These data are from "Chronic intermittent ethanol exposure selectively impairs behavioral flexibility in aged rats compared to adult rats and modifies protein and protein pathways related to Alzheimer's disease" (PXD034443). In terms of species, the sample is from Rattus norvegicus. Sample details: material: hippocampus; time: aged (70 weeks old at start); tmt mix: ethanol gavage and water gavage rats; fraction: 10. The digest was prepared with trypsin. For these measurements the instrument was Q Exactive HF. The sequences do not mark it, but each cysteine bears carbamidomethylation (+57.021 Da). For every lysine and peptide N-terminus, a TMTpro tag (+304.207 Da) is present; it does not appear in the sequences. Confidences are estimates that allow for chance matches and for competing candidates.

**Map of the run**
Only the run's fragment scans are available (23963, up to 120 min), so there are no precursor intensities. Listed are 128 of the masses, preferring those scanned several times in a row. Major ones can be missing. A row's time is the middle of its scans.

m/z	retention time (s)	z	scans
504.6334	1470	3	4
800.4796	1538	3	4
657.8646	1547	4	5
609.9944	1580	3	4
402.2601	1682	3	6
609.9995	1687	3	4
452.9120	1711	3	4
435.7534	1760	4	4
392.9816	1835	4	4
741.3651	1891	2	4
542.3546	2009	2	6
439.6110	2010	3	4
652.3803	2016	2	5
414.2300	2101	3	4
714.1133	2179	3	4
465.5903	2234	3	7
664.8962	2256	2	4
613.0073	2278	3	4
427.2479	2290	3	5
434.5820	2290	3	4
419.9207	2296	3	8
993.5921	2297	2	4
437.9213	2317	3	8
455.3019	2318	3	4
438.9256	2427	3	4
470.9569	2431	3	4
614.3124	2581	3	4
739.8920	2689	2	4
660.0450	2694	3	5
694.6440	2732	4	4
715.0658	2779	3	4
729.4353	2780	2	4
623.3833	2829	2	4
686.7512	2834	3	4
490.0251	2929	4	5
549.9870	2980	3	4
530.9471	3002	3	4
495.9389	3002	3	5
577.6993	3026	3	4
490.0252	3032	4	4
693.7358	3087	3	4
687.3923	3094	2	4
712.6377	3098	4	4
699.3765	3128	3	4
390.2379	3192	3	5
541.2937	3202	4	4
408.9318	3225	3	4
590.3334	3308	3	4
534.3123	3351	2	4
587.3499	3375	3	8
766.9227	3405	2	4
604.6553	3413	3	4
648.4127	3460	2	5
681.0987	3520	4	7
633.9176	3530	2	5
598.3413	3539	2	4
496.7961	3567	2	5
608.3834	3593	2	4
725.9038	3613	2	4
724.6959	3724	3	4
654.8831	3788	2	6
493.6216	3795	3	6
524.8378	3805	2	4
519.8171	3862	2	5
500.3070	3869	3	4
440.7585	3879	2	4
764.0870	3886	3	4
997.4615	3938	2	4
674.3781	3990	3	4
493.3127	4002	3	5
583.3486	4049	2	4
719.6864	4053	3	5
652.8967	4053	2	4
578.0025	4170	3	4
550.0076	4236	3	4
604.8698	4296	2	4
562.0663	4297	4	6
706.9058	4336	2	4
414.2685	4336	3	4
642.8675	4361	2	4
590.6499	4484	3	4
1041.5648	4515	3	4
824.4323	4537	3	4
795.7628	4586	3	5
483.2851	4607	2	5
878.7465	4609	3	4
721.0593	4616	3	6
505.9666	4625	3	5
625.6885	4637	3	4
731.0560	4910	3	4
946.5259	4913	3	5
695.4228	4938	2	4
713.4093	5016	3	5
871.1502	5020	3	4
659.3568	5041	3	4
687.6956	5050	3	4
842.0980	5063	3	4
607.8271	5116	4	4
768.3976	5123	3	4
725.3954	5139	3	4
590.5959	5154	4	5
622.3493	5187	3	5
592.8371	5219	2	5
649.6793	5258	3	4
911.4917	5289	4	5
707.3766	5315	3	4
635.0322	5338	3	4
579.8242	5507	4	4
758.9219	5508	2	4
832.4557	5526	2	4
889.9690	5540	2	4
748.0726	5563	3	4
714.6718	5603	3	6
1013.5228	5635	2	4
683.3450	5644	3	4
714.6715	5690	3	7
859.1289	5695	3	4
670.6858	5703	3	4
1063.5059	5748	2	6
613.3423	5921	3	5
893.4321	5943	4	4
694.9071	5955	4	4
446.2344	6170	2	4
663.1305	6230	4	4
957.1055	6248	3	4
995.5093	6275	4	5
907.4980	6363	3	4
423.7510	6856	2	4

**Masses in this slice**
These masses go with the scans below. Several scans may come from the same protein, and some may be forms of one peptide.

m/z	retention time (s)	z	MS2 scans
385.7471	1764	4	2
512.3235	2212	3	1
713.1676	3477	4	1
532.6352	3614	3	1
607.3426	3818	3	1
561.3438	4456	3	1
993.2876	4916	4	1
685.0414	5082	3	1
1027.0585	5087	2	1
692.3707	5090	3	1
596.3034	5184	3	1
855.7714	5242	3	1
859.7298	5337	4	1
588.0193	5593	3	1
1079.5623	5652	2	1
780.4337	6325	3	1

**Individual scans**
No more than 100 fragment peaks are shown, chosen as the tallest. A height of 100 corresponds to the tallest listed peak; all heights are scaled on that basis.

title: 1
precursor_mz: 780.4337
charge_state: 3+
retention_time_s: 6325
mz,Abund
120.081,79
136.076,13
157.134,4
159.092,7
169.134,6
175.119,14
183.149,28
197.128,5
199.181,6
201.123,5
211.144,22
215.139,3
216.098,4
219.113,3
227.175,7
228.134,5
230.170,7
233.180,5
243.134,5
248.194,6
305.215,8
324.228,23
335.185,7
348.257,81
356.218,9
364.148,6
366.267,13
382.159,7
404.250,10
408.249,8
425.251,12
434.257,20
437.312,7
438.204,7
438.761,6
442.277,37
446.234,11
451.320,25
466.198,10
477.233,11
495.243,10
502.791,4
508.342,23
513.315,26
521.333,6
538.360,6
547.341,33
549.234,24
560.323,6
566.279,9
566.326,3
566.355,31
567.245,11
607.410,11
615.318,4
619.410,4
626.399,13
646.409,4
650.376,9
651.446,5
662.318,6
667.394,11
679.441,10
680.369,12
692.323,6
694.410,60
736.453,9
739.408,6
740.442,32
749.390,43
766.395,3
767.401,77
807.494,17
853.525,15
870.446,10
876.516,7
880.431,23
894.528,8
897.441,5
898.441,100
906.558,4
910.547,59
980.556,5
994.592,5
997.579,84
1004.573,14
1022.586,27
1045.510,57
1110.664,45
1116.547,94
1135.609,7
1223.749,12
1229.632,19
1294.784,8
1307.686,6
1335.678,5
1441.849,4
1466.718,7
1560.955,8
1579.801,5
Ion assignments: 175.12 -> y1 +R, 442.28 -> y4 +PVA, 513.32 -> y5 +A, 626.40 -> y6 +L, 740.44 -> y7 +N, 853.53 -> y8 +L, 910.55 -> y9 +G, 997.58 -> y10 +S, 1110.66 -> y11 +I, 1223.75 -> y12 +I, 1294.78 -> y13 +A, 1441.85 -> y14 +F, 566.33 -> b2 +NF, 680.37 -> b3 +N, 767.40 -> b4 +S, 898.44 -> b5 +M, 1045.51 -> b6 +F, 1116.55 -> b7 +A, 1229.63 -> b8 +I, 425.25 -> y4-NH3, 980.56 -> y10-NH3, 749.39 -> b4-H2O, 880.43 -> b5-H2O, 739.41 -> a4, 870.45 -> a5, 169.13 -> internal PV-CO, 197.13 -> internal PV, 199.18 -> internal II-CO, 201.12 -> internal IS, 219.11 -> internal FA, 227.18 -> internal II, 228.13 -> internal LN, 120.08 -> imm F, 305.22 -> tag ion
Best candidate: NFNSMFAIISGLNLAPVAR (confidence 0.99)
Protein: Rap guanine nucleotide exchange factor 2 (Rapgef2, F1M386)

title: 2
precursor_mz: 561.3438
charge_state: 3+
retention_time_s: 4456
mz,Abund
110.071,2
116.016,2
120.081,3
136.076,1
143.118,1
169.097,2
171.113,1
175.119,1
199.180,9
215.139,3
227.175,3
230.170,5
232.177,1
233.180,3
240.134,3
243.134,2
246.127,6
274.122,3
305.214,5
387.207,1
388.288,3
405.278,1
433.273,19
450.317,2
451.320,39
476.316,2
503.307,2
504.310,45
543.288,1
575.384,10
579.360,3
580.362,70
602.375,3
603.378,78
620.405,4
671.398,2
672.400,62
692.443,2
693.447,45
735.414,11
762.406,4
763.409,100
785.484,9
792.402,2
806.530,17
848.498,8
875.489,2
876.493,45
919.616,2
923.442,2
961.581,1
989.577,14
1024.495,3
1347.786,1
Ion assignments: 451.32 -> y1 +K, 580.36 -> y2 +E, 693.45 -> y3 +I, 806.53 -> y4 +L, 919.62 -> y5 +I, 433.27 -> b1 +Q, 504.31 -> b2 +A, 603.38 -> b3 +V, 763.41 -> b4 +C, 876.49 -> b5 +I, 989.58 -> b6 +L, 405.28 -> a1, 476.32 -> a2, 575.38 -> a3, 735.41 -> a4, 848.50 -> a5, 961.58 -> a6, 143.12 -> internal AV-CO, 171.11 -> internal AV, 199.18 -> internal IL-CO, 215.14 -> internal IE-CO, 227.18 -> internal IL, 243.13 -> internal IE, 246.13 -> internal CI-CO, 274.12 -> internal CI, 387.21 -> internal CIL, 305.21 -> tag ion
Best candidate: QAVCILIEK (confidence 0.99)
Protein: Tubulin-specific chaperone D (rCG_35584, A6HLP7)

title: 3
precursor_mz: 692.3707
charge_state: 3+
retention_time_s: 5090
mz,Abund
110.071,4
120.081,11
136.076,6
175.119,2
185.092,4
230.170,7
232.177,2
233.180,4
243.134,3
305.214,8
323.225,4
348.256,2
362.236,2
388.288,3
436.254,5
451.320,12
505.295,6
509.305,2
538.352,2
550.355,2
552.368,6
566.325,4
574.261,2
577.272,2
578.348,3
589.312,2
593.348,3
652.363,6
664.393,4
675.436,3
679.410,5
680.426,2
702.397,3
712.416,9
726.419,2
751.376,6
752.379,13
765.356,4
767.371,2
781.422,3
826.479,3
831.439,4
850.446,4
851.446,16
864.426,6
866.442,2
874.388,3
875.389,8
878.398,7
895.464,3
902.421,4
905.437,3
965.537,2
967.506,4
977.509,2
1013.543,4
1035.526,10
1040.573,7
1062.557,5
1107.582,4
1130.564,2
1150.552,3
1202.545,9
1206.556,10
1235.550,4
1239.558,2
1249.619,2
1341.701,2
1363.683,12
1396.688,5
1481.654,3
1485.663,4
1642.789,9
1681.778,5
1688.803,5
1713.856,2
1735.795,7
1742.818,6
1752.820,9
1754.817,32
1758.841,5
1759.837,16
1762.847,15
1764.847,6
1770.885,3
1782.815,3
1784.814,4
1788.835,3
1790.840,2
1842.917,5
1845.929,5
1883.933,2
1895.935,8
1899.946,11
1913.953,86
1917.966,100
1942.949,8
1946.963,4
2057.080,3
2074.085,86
Ion assignments: 451.32 -> y1 +K, 538.35 -> y2 +S, 712.42 -> y4 +SS, 1035.53 -> y7 +SVD[Cation:Na], 1150.55 -> y8 +D, 1249.62 -> y9 +V, 1396.69 -> y10 +F, 1713.86 -> y13 +FGI, 362.24 -> b1 +G, 509.31 -> b2 +F, 566.33 -> b3 +G, 679.41 -> b4 +I, 826.48 -> b5 +F, 1040.57 -> b7 +VD, 1363.68 -> b10 +SVD[Cation:Na], 120.08 -> imm F, 305.21 -> tag ion
Best candidate: GFGIFVDSVDSSSK with a sodium ion in place of a proton (+21.982 Da); the site is not settled (confidence 0.40); alternatively another sequence or form (confidence 0.60)
Protein: Rap guanine nucleotide exchange factor 2 (Rapgef2, F1M386), if the peptide is right

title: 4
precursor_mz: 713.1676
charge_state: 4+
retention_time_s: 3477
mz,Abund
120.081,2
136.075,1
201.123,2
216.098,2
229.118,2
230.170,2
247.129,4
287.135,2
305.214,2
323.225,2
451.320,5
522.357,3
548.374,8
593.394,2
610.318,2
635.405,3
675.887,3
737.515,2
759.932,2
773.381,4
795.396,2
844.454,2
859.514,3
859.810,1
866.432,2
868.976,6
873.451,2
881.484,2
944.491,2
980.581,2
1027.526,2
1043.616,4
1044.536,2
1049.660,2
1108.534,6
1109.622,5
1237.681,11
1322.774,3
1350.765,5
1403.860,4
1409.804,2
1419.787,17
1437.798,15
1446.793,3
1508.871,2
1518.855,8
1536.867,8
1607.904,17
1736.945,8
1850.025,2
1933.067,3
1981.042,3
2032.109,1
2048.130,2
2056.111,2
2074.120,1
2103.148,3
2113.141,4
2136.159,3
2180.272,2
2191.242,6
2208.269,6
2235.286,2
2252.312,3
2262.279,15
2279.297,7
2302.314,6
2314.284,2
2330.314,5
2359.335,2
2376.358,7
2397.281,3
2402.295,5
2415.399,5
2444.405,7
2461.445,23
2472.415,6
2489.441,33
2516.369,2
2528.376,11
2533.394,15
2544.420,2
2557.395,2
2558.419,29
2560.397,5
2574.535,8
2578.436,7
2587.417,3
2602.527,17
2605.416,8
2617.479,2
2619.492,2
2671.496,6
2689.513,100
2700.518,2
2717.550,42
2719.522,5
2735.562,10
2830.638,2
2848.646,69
Ion assignments: 247.13 -> y2 +DL, 1446.79 -> y14, 2056.11 -> y20, 2113.14 -> y21 +G, 737.52 -> b1 +K, 1049.66 -> b5, 1403.86 -> b8 +PTR, 229.12 -> y2-H2O, 2191.24 -> b16-H2O, 2262.28 -> b17-H2O, 2359.34 -> b18-H2O, 2472.42 -> b19-H2O, 1350.77 -> b21-H2O^2, 305.21 -> tag ion
Best candidate: KGPASPTRPAAPRPSEAPLLDL (confidence 0.60); alternatively another sequence or form (confidence 0.40)
Protein: dynamin GTPase (Dnm1, A0A8I6AHJ0), if the peptide is right

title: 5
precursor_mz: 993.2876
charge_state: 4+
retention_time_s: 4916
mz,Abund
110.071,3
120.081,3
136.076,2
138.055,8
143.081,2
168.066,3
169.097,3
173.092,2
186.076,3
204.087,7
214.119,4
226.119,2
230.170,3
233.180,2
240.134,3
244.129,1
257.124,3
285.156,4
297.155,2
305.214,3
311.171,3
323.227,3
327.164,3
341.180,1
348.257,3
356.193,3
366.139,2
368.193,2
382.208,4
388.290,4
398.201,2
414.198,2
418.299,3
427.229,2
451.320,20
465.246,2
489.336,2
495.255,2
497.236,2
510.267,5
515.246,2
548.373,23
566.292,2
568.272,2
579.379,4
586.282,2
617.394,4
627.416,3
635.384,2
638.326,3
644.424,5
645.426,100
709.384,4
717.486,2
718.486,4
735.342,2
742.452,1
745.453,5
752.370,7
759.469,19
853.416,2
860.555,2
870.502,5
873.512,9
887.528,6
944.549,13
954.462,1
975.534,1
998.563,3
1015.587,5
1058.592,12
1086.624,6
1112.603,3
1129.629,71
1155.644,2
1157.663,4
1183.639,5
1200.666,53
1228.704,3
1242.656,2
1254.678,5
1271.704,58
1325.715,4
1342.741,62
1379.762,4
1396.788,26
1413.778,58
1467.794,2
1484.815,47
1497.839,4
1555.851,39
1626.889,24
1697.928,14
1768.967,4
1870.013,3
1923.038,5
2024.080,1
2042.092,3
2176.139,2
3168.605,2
Ion assignments: 451.32 -> y1 +K, 548.37 -> y2 +P, 645.43 -> y3 +P, 759.47 -> y4 +N, 887.53 -> y5 +Q, 1015.59 -> y6 +Q, 1086.62 -> y7 +A, 1157.66 -> y8 +A, 1228.70 -> y9 +A, 1396.79 -> y11 +PA, 1497.84 -> y12 +T, 418.30 -> b1 +L, 489.34 -> b2 +A, 617.39 -> b3 +Q, 745.45 -> b4 +Q, 873.51 -> b5 +Q, 944.55 -> b6 +A, 1058.59 -> b7 +N, 1129.63 -> b8 +A, 1200.67 -> b9 +A, 1271.70 -> b10 +A, 1342.74 -> b11 +A, 1413.78 -> b12 +A, 1484.82 -> b13 +A, 1555.85 -> b14 +A, 1626.89 -> b15 +A, 1697.93 -> b16 +A, 1768.97 -> b17 +A, 1870.01 -> b18 +T, 2042.09 -> b20 +AT, 627.42 -> y3-H2O, 870.50 -> y5-NH3, 998.56 -> y6-NH3, 1379.76 -> y11-NH3, 1112.60 -> b8-NH3, 1183.64 -> b9-NH3, 1254.68 -> b10-NH3, 1325.72 -> b11-NH3, 1467.79 -> b13-NH3, 1923.04 -> b19-H2O, 2024.08 -> b20-H2O, 143.08 -> internal AA, 169.10 -> internal PA, 173.09 -> internal AT, 214.12 -> internal AAA, 226.12 -> internal AAT-H2O, 240.13 -> internal PAA, 244.13 -> internal AAT, 257.12 -> internal QQ, 285.16 -> internal AAAA, 311.17 -> internal PAAA, 341.18 -> internal TPAA, 382.21 -> internal PAAAA, 510.27 -> internal PAAAAQ, 305.21 -> tag ion
Best candidate: LAQQQANAAAAAAAAAATATSTAATTPAAAAQQNPPK (confidence 0.99)
Protein: TBL1X/Y related 1 (Tbl1x, A0A0G2JY80)

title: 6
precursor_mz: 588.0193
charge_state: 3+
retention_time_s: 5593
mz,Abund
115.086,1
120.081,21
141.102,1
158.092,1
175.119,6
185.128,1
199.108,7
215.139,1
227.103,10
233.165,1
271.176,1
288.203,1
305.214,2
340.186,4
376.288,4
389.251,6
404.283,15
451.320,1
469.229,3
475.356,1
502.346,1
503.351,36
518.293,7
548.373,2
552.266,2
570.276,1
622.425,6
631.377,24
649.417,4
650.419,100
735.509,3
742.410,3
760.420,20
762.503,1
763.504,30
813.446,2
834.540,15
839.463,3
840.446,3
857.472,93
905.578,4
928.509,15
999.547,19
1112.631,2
Ion assignments: 175.12 -> y1 +R, 288.20 -> y2 +L, 389.25 -> y3 +T, 518.29 -> y4 +E, 631.38 -> y5 +L, 760.42 -> y6 +E, 857.47 -> y7 +P, 928.51 -> y8 +A, 999.55 -> y9 +A, 1112.63 -> y10 +I, 404.28 -> b1 +V, 503.35 -> b2 +V, 650.42 -> b3 +F, 763.50 -> b4 +I, 834.54 -> b5 +A, 905.58 -> b6 +A, 158.09 -> y1-NH3, 271.18 -> y2-NH3, 742.41 -> y6-H2O, 839.46 -> y7-H2O, 840.45 -> y7-NH3, 376.29 -> a1, 475.36 -> a2, 622.43 -> a3, 735.51 -> a4, 185.13 -> internal IA, 199.11 -> internal PE-CO, 215.14 -> internal TL, 227.10 -> internal PE, 340.19 -> internal PEL, 469.23 -> internal PELE, 570.28 -> internal PELET, 120.08 -> imm F, 305.21 -> tag ion
Best candidate: VVFIAAPELETLR (confidence 0.99)
Protein: Protein associated with LIN7 2, MAGUK p55 family member (Pals2, B5DFE0)

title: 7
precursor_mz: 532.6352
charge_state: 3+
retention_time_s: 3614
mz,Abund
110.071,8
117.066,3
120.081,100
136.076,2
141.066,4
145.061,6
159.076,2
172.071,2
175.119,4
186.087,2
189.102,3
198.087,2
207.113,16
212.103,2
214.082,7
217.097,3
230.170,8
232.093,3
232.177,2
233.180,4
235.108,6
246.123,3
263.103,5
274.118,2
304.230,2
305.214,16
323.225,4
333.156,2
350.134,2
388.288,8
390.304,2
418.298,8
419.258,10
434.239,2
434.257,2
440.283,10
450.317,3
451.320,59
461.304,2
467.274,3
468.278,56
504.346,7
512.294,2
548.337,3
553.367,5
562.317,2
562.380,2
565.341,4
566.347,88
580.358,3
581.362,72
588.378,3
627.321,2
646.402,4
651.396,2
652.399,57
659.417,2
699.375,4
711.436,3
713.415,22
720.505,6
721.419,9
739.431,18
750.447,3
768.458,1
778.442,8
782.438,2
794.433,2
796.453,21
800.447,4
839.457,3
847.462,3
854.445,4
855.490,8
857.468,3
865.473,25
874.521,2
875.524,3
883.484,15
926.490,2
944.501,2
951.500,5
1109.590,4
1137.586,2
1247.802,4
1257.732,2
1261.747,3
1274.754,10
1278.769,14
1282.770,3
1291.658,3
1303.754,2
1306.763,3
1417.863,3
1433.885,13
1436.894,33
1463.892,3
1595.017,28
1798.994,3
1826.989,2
Ion assignments: 451.32 -> y1 +K, 566.35 -> y2 +D, 713.42 -> y3 +F, 800.45 -> y4 +S, 857.47 -> y5 +G, 944.50 -> y6 +S, 468.28 -> b1 +Y, 581.36 -> b2 +L, 652.40 -> b3 +A, 739.43 -> b4 +S, 796.45 -> b5 +G, 883.48 -> b6 +S, 548.34 -> y2-H2O, 782.44 -> y4-H2O, 839.46 -> y5-H2O, 926.49 -> y6-H2O, 721.42 -> b4-H2O, 778.44 -> b5-H2O, 865.47 -> b6-H2O, 440.28 -> a1, 553.37 -> a2, 711.44 -> a4, 768.46 -> a5, 855.49 -> a6, 117.07 -> internal SG-CO, 141.07 -> internal AS-H2O, 145.06 -> internal SG, 159.08 -> internal AS, 207.11 -> internal SF-CO, 214.08 -> internal SGS-H2O, 217.10 -> internal SF-H2O, 232.09 -> internal SGS, 235.11 -> internal SF, 263.10 -> internal FD, 350.13 -> internal SFD, 120.08 -> imm F, 136.08 -> imm Y, 305.21 -> tag ion
Best candidate: YLASGSFDK (confidence 0.99)
Protein: TBL1X/Y related 1 (Tbl1x, A0A0G2JY80)

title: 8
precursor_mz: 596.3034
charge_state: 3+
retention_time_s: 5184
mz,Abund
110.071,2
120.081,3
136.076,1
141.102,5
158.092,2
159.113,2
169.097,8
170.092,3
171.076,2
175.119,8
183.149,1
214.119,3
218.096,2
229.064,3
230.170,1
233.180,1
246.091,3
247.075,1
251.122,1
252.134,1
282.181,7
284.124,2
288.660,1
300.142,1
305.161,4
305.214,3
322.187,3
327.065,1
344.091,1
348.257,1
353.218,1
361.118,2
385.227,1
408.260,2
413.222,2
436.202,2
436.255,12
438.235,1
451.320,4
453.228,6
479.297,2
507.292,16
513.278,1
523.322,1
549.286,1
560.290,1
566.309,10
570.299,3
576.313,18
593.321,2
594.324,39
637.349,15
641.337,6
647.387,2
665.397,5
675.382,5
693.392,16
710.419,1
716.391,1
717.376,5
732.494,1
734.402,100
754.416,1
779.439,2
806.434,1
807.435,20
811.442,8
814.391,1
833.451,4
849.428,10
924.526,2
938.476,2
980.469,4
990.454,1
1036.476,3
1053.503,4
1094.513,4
Ion assignments: 175.12 -> y1 +R, 322.19 -> y2 +F, 453.23 -> y3 +M, 566.31 -> y4 +L, 637.35 -> y5 +A, 734.40 -> y6 +P, 849.43 -> y7 +D, 980.47 -> y8 +M, 1094.51 -> y9 +N, 436.26 -> b1 +M, 507.29 -> b2 +A, 594.32 -> b3 +S, 693.39 -> b4 +V, 807.44 -> b5 +N, 938.48 -> b6 +M, 1053.50 -> b7 +D, 158.09 -> y1-NH3, 305.16 -> y2-NH3, 436.20 -> y3-NH3, 549.29 -> y4-NH3, 717.38 -> y6-NH3, 576.31 -> b3-H2O, 675.38 -> b4-H2O, 1036.48 -> b7-NH3, 408.26 -> a1, 479.30 -> a2, 665.40 -> a4, 779.44 -> a5, 141.10 -> internal PA-CO, 169.10 -> internal PA, 214.12 -> internal VN, 218.10 -> internal NM-CO, 246.09 -> internal NM, 247.08 -> internal MD, 282.18 -> internal PAL, 284.12 -> internal DPA, 361.12 -> internal NMD, 413.22 -> internal PALM, 560.29 -> internal PALMF, 120.08 -> imm F, 305.21 -> tag ion
Best candidate: MASVNMDPALMFR (confidence 0.99)
Protein: Rap guanine nucleotide exchange factor 2 (Rapgef2, F1M386)

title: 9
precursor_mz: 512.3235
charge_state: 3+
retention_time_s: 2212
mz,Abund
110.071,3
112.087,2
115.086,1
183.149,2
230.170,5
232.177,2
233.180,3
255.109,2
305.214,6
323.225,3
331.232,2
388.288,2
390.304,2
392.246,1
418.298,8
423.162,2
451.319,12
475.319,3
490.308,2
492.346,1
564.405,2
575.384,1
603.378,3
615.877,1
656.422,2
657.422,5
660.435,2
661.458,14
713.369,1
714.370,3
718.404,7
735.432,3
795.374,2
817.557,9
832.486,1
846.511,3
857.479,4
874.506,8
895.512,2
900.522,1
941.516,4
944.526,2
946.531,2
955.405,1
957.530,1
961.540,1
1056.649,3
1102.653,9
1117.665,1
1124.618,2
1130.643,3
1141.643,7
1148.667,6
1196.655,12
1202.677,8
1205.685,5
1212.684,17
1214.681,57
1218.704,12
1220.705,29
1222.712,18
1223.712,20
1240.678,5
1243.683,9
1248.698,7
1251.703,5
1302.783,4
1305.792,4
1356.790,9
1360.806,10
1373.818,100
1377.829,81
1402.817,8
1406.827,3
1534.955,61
Ion assignments: 451.32 -> y1 +K, 564.41 -> y2 +I, 661.46 -> y3 +P, 331.23 -> y3^2, 817.56 -> y4 +R, 1117.67 -> y7 +GQD, 418.30 -> b1 +L, 475.32 -> b2 +G, 603.38 -> b3 +Q, 718.40 -> b4 +D, 874.51 -> b5 +R, 857.48 -> b5-NH3, 390.30 -> a1, 575.38 -> a3, 846.51 -> a5, 1534.96 -> precursor, 112.09 -> imm R-NH3, 305.21 -> tag ion
Best candidate: LGQDRPIK (confidence 0.90)
Protein: a variant or close relative of TBL1X/Y related 1 (Tbl1x, A0A0G2JY80)

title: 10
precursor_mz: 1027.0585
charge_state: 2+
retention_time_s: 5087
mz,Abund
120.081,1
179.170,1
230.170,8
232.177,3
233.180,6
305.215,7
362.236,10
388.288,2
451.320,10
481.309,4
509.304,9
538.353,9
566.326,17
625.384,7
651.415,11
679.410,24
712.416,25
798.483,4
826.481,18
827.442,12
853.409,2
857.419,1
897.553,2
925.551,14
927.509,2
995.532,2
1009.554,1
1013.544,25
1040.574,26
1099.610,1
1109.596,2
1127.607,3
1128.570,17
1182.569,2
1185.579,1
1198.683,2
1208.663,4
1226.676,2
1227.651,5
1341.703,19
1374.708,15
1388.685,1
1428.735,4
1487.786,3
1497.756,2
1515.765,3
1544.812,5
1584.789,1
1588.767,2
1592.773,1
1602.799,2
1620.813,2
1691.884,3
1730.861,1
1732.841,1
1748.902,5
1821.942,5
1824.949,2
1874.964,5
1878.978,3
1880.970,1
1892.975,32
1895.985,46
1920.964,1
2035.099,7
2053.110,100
Ion assignments: 451.32 -> y1 +K, 538.35 -> y2 +S, 625.38 -> y3 +S, 712.42 -> y4 +S, 827.44 -> y5 +D, 1013.54 -> y7 +SV, 1128.57 -> y8 +D, 1374.71 -> y10 +FV, 1487.79 -> y11 +I, 1544.81 -> y12 +G, 1691.88 -> y13 +F, 362.24 -> b1 +G, 509.30 -> b2 +F, 566.33 -> b3 +G, 679.41 -> b4 +I, 826.48 -> b5 +F, 925.55 -> b6 +V, 1040.57 -> b7 +D, 1127.61 -> b8 +S, 1226.68 -> b9 +V, 1341.70 -> b10 +D, 1428.74 -> b11 +S, 1515.77 -> b12 +S, 1602.80 -> b13 +S, 995.53 -> y7-H2O, 1109.60 -> b8-H2O, 1208.66 -> b9-H2O, 1497.76 -> b12-H2O, 1584.79 -> b13-H2O, 481.31 -> a2, 651.42 -> a4, 798.48 -> a5, 897.55 -> a6, 1099.61 -> a8, 1198.68 -> a9, 2053.11 -> precursor, 120.08 -> imm F, 305.22 -> tag ion
Best candidate: GFGIFVDSVDSSSK (confidence 0.99)
Protein: Rap guanine nucleotide exchange factor 2 (Rapgef2, F1M386)

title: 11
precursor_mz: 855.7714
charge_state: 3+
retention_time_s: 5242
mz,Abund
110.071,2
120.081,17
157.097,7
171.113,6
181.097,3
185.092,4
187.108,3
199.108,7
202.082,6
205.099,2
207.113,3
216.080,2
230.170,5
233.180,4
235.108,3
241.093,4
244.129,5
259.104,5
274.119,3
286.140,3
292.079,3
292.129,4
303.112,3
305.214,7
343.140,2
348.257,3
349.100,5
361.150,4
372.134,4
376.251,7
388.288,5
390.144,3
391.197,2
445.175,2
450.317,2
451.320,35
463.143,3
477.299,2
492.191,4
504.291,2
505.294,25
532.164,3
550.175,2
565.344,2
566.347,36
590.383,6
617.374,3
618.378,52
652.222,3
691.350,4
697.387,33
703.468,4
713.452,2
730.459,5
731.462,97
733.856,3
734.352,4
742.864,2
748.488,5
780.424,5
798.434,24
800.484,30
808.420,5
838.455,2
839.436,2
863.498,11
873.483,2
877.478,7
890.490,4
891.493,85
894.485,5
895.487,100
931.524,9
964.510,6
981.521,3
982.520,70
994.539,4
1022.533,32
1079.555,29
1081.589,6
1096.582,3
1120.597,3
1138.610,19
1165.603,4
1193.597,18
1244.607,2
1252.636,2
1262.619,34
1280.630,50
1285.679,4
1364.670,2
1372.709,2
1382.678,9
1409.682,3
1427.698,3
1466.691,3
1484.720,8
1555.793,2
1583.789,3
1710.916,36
Ion assignments: 451.32 -> y1 +K, 566.35 -> y2 +D, 697.39 -> y3 +M, 798.43 -> y4 +T, 895.49 -> y5 +P, 982.52 -> y6 +S, 1081.59 -> y7 +V, 1138.61 -> y8 +G, 1285.68 -> y9 +F, 1372.71 -> y10 +S, 376.25 -> b1 +A, 505.29 -> b2 +E, 618.38 -> b3 +I, 731.46 -> b4 +L, 891.49 -> b5 +C, 1022.53 -> b6 +M, 1079.56 -> b7 +G, 1193.60 -> b8 +N, 1280.63 -> b9 +S, 1427.70 -> b10 +F, 1484.72 -> b11 +G, 1583.79 -> b12 +V, 780.42 -> y4-H2O, 877.48 -> y5-H2O, 964.51 -> y6-H2O, 1120.60 -> y8-H2O, 713.45 -> b4-H2O, 873.48 -> b5-H2O, 1262.62 -> b9-H2O, 1409.68 -> b10-H2O, 348.26 -> a1, 477.30 -> a2, 590.38 -> a3, 703.47 -> a4, 863.50 -> a5, 994.54 -> a6, 1165.60 -> a8, 1252.64 -> a9, 1555.79 -> a12, 157.10 -> internal GV, 171.11 -> internal PT-CO, 181.10 -> internal PT-H2O, 185.09 -> internal SP, 187.11 -> internal VS, 199.11 -> internal PT, 202.08 -> internal NS, 205.10 -> internal FG, 207.11 -> internal SF-CO, 235.11 -> internal SF, 241.09 -> internal GNS-H2O, 244.13 -> internal GVS, 259.10 -> internal GNS, 274.12 -> internal SFG-H2O, 286.14 -> internal SPT, 292.08 -> internal CM, 292.13 -> internal SFG, 303.11 -> internal MGN, 349.10 -> internal CMG, 390.14 -> internal MGNS, 391.20 -> internal SFGV, 445.18 -> internal PTMD, 463.14 -> internal CMGN, 120.08 -> imm F, 305.21 -> tag ion
Best candidate: AEILCMGNSFGVSPTMDK (confidence 0.99)
Protein: Rap guanine nucleotide exchange factor 2 (Rapgef2, F1M386)

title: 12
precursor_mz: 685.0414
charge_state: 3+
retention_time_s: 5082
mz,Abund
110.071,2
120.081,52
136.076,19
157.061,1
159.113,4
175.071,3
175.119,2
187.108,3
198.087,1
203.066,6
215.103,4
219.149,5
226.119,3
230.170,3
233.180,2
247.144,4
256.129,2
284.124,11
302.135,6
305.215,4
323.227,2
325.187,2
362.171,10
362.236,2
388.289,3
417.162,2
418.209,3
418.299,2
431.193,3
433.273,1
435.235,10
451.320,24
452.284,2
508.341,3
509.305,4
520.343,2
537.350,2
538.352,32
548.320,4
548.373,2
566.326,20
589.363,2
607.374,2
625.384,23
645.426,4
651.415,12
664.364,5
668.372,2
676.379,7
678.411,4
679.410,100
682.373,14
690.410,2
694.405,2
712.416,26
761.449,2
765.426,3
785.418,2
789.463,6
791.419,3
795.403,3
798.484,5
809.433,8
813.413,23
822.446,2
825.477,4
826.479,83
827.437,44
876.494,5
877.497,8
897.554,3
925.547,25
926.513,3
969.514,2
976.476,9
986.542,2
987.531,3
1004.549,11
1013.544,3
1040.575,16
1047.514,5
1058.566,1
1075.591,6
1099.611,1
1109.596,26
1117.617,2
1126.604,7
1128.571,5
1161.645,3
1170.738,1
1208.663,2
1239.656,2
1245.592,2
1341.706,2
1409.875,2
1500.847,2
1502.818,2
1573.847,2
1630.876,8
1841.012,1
The same neutral mass as scan 10, in a different charge state and at about the same time. Shared peaks include that scan's b10, y1, y2, y3, y4, y5, y7 and y8.
Ion assignments: 451.32 -> y1 +K, 538.35 -> y2 +S, 625.38 -> y3 +S, 712.42 -> y4 +S, 827.44 -> y5 +D, 926.51 -> y6 +V, 1013.54 -> y7 +S, 1128.57 -> y8 +D, 362.24 -> b1 +G, 509.31 -> b2 +F, 566.33 -> b3 +G, 679.41 -> b4 +I, 826.48 -> b5 +F, 925.55 -> b6 +V, 1040.58 -> b7 +D, 1341.71 -> b10 +SVD, 520.34 -> y2-H2O, 607.37 -> y3-H2O, 694.41 -> y4-H2O, 809.43 -> y5-H2O, 548.32 -> b3-H2O, 1109.60 -> b8-H2O, 1208.66 -> b9-H2O, 651.42 -> a4, 798.48 -> a5, 897.55 -> a6, 157.06 -> internal SS-H2O, 159.11 -> internal SV-CO, 175.07 -> internal SS, 187.11 -> internal SV, 203.07 -> internal DS, 215.10 -> internal VD, 219.15 -> internal FV-CO, 247.14 -> internal FV, 284.12 -> internal VDS-H2O, 302.14 -> internal VDS, 362.17 -> internal FVD, 417.16 -> internal DSVD, 120.08 -> imm F, 305.22 -> tag ion
Best candidate: GFGIFVDSVDSSSK (confidence 0.99)
Protein: Rap guanine nucleotide exchange factor 2 (Rapgef2, F1M386)

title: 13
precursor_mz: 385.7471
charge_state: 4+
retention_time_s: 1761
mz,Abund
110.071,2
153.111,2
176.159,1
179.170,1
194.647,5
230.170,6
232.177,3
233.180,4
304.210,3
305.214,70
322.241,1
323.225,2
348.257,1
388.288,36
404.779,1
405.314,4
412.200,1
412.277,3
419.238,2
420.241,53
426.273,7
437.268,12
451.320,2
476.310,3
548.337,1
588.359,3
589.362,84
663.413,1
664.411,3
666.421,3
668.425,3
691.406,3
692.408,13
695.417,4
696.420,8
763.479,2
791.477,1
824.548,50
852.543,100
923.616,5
Ion assignments: no assignments
Best candidate: no confident match

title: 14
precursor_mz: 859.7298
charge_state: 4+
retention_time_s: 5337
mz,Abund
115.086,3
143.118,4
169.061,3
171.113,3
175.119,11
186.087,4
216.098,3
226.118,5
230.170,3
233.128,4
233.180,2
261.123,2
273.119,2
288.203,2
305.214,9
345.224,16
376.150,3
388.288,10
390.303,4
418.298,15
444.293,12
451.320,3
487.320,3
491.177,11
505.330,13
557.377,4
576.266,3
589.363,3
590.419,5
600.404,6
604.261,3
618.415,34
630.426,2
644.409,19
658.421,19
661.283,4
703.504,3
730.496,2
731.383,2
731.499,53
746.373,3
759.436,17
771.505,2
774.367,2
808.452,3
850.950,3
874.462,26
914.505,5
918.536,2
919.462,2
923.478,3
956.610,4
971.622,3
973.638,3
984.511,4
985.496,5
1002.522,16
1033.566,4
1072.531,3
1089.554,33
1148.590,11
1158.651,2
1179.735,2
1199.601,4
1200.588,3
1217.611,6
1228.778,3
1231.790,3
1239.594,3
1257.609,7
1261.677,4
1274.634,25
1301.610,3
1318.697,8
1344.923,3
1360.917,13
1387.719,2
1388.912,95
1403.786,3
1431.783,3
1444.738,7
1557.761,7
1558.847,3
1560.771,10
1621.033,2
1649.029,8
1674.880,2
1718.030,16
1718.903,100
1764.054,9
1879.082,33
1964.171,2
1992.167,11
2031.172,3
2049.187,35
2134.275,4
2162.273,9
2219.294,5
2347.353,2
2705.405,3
Ion assignments: 175.12 -> y1 +R, 288.20 -> y2 +L, 345.22 -> y3 +G, 444.29 -> y4 +V, 557.38 -> y5 +I, 644.41 -> y6 +S, 759.44 -> y7 +D, 874.46 -> y8 +D, 1002.52 -> y9 +Q, 1089.55 -> y10 +S, 1217.61 -> y11 +Q, 1274.63 -> y12 +G, 1387.72 -> y13 +I, 1444.74 -> y14 +G, 2705.41 -> y22, 418.30 -> b1 +I, 505.33 -> b2 +S, 618.42 -> b3 +I, 731.50 -> b4 +L, 956.61 -> b6 +PQ, 1388.91 -> b7 +K, 1649.03 -> b9 +PY, 1764.05 -> b10 +N[Deamidated], 1879.08 -> b11 +D, 1992.17 -> b12 +I, 2049.19 -> b13 +G, 2162.27 -> b14 +I, 2219.29 -> b15 +G, 2347.35 -> b16 +Q, 984.51 -> y9-H2O, 985.50 -> y9-NH3, 1072.53 -> y10-NH3, 1199.60 -> y11-H2O, 1200.59 -> y11-NH3, 1257.61 -> y12-NH3, 487.32 -> b2-H2O, 600.40 -> b3-H2O, 2031.17 -> b13-H2O, 390.30 -> a1, 590.42 -> a3, 703.50 -> a4, 1360.92 -> a7, 1621.03 -> a9, 1964.17 -> a12, 2134.28 -> a14, 143.12 -> internal IG-CO, 171.11 -> internal IG, 186.09 -> internal GQ, 216.10 -> internal QS, 226.12 -> internal PQ, 233.13 -> internal PY-CO, 261.12 -> internal PY, 273.12 -> internal GQS, 376.15 -> internal PYN[Deamidated], 491.18 -> internal PYN[Deamidated]D, 604.26 -> internal PYN[Deamidated]DI, 658.42 -> internal PQK, 661.28 -> internal PYN[Deamidated]DIG, 771.51 -> internal LPQK, 808.45 -> internal KPYN[Deamidated], 918.54 -> internal PQKPY, 1033.57 -> internal PQKPYN[Deamidated], 305.21 -> tag ion
Best candidate: ISILPQKPYN[Deamidated]DIGIGQSQDDSIVGLR (confidence 0.98)
Protein: Rap guanine nucleotide exchange factor 2 (Rapgef2, F1M386)

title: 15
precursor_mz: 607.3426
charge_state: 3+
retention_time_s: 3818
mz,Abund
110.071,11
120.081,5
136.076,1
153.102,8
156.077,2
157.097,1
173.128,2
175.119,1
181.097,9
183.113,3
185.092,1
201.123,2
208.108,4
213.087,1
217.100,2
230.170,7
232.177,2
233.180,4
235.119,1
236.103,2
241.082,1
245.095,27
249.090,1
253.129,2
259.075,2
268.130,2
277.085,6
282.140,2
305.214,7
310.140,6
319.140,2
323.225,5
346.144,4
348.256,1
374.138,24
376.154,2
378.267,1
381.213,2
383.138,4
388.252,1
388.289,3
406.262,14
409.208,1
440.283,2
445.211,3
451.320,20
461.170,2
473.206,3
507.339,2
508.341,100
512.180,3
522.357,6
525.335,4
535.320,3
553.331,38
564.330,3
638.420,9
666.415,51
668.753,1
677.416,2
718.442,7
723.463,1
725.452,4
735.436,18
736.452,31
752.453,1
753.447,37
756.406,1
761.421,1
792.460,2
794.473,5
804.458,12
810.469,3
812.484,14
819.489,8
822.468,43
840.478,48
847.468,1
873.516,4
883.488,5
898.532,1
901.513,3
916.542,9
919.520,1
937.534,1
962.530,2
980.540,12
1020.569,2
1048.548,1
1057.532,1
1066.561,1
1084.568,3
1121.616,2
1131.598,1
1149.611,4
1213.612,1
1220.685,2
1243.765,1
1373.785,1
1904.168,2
Ion assignments: 451.32 -> y1 +K, 508.34 -> y2 +G, 736.45 -> y4 +EV, 883.49 -> y5 +M[Oxidation], 980.54 -> y6 +P, 406.26 -> b1 +T, 553.33 -> b2 +F, 666.42 -> b3 +L, 753.45 -> b4 +S, 840.48 -> b5 +S, 937.53 -> b6 +P, 1084.57 -> b7 +M[Oxidation], 1213.61 -> b8 +E, 718.44 -> y4-H2O, 819.49 -> y5-CH4SO, 916.54 -> y6-CH4SO, 962.53 -> y6-H2O, 535.32 -> b2-H2O, 735.44 -> b4-H2O, 822.47 -> b5-H2O, 919.52 -> b6-H2O, 1020.57 -> b7-CH4SO, 1066.56 -> b7-H2O, 1149.61 -> b8-CH4SO, 378.27 -> a1, 525.34 -> a2, 638.42 -> a3, 725.45 -> a4, 812.48 -> a5, 157.10 -> internal VG, 173.13 -> internal LS-CO, 183.11 -> internal LS-H2O, 185.09 -> internal SP, 201.12 -> internal LS, 217.10 -> internal PM[Oxidation]-CO, 245.10 -> internal PM[Oxidation], 249.09 -> internal M[Oxidation]E-CO, 259.08 -> internal M[Oxidation]E-H2O, 277.09 -> internal M[Oxidation]E, 374.14 -> internal PM[Oxidation]E, 376.15 -> internal M[Oxidation]EV, 461.17 -> internal SPM[Oxidation]E, 473.21 -> internal PM[Oxidation]EV, 120.08 -> imm F, 305.21 -> tag ion
Best candidate: TFLSSPM[Oxidation]EVGK (confidence 0.99)
Protein: Rap guanine nucleotide exchange factor 2 (Rapgef2, F1M386)

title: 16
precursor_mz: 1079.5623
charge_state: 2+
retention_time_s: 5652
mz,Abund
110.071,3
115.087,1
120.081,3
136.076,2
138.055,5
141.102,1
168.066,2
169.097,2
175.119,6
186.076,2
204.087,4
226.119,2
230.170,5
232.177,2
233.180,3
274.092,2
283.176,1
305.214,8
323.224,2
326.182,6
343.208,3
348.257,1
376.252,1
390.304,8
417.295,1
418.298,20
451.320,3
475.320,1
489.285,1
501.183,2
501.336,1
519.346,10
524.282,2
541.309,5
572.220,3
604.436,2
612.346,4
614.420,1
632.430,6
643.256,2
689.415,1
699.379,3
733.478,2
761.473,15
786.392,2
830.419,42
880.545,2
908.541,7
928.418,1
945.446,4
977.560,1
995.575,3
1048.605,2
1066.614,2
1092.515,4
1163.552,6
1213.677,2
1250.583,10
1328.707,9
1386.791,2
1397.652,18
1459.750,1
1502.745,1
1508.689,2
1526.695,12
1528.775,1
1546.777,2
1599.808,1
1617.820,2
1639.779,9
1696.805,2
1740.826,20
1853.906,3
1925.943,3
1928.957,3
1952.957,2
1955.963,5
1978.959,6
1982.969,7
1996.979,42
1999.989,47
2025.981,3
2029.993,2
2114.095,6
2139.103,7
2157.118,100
Ion assignments: 175.12 -> y1 +R, 343.21 -> y3 +PA, 541.31 -> y5 +PT, 612.35 -> y6 +A, 699.38 -> y7 +S, 830.42 -> y8 +M, 945.45 -> y9 +D, 1092.52 -> y10 +F, 1163.55 -> y11 +A, 1250.58 -> y12 +S, 1397.65 -> y13 +F, 1526.70 -> y14 +E, 1639.78 -> y15 +L, 1740.83 -> y16 +T, 418.30 -> b1 +L, 519.35 -> b2 +T, 632.43 -> b3 +L, 761.47 -> b4 +E, 908.54 -> b5 +F, 995.58 -> b6 +S, 1066.61 -> b7 +A, 1213.68 -> b8 +F, 1328.71 -> b9 +D, 1459.75 -> b10 +M, 1546.78 -> b11 +S, 1617.82 -> b12 +A, 326.18 -> y3-NH3, 524.28 -> y5-NH3, 928.42 -> y9-NH3, 1508.69 -> y14-H2O, 501.34 -> b2-H2O, 614.42 -> b3-H2O, 977.56 -> b6-H2O, 1048.61 -> b7-H2O, 1528.78 -> b11-H2O, 1599.81 -> b12-H2O, 390.30 -> a1, 604.44 -> a3, 733.48 -> a4, 880.55 -> a5, 141.10 -> internal AP-CO, 169.10 -> internal AP, 120.08 -> imm F, 305.21 -> tag ion
Best candidate: LTLEFSAFDMSAPTPAR (confidence 0.99)
Protein: Ubiquitin-like modifier-activating enzyme ATG7 (Atg7, Q641Y5)

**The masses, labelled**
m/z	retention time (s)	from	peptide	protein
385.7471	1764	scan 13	no label	-
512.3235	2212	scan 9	LGQDRPIK	a variant or close relative of Tbl1x
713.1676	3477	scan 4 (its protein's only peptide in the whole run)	KGPASPTRPAAPRPSEAPLLDL (uncertain)	Dnm1, if the peptide is right (rests on one peptide)
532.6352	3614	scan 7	YLASGSFDK	Tbl1x
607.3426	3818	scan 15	TFLSSPM[Oxidation]EVGK	Rapgef2
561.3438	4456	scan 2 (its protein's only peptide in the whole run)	QAVCILIEK	Tubulin-specific chaperone D (A6HLP7) (rests on one peptide)
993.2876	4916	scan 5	LAQQQANAAAAAAAAAATATSTAATTPAAAAQQNPPK	Tbl1x
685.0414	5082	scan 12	GFGIFVDSVDSSSK	Rapgef2
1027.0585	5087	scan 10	GFGIFVDSVDSSSK	Rapgef2
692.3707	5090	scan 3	GFGIFVDSVDSSSK with a sodium ion in place of a proton (+21.982 Da) (unlocalised) (only a guess)	Rapgef2, if the peptide is right
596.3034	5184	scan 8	MASVNMDPALMFR	Rapgef2
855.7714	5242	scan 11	AEILCMGNSFGVSPTMDK	Rapgef2
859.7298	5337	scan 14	ISILPQKPYN[Deamidated]DIGIGQSQDDSIVGLR	Rapgef2
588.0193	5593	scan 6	VVFIAAPELETLR	Pals2
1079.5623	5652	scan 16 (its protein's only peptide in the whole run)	LTLEFSAFDMSAPTPAR	Atg7 (rests on one peptide)
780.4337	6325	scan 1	NFNSMFAIISGLNLAPVAR	Rapgef2

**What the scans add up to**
- Scans 1, 8, 10, 11, 12, 14 and 15: 6 peptides of Rap guanine nucleotide exchange factor 2 (Rapgef2, F1M386). These scans cover residues 190-207, 304-314, 408-421, 542-567, 803-821 and 910-922 of its 1496 residues. Scan 3 may belong here too.
- Scans 5, 7 and 9: 3 peptides of TBL1X/Y related 1 (Tbl1x, A0A0G2JY80) or of its close relatives.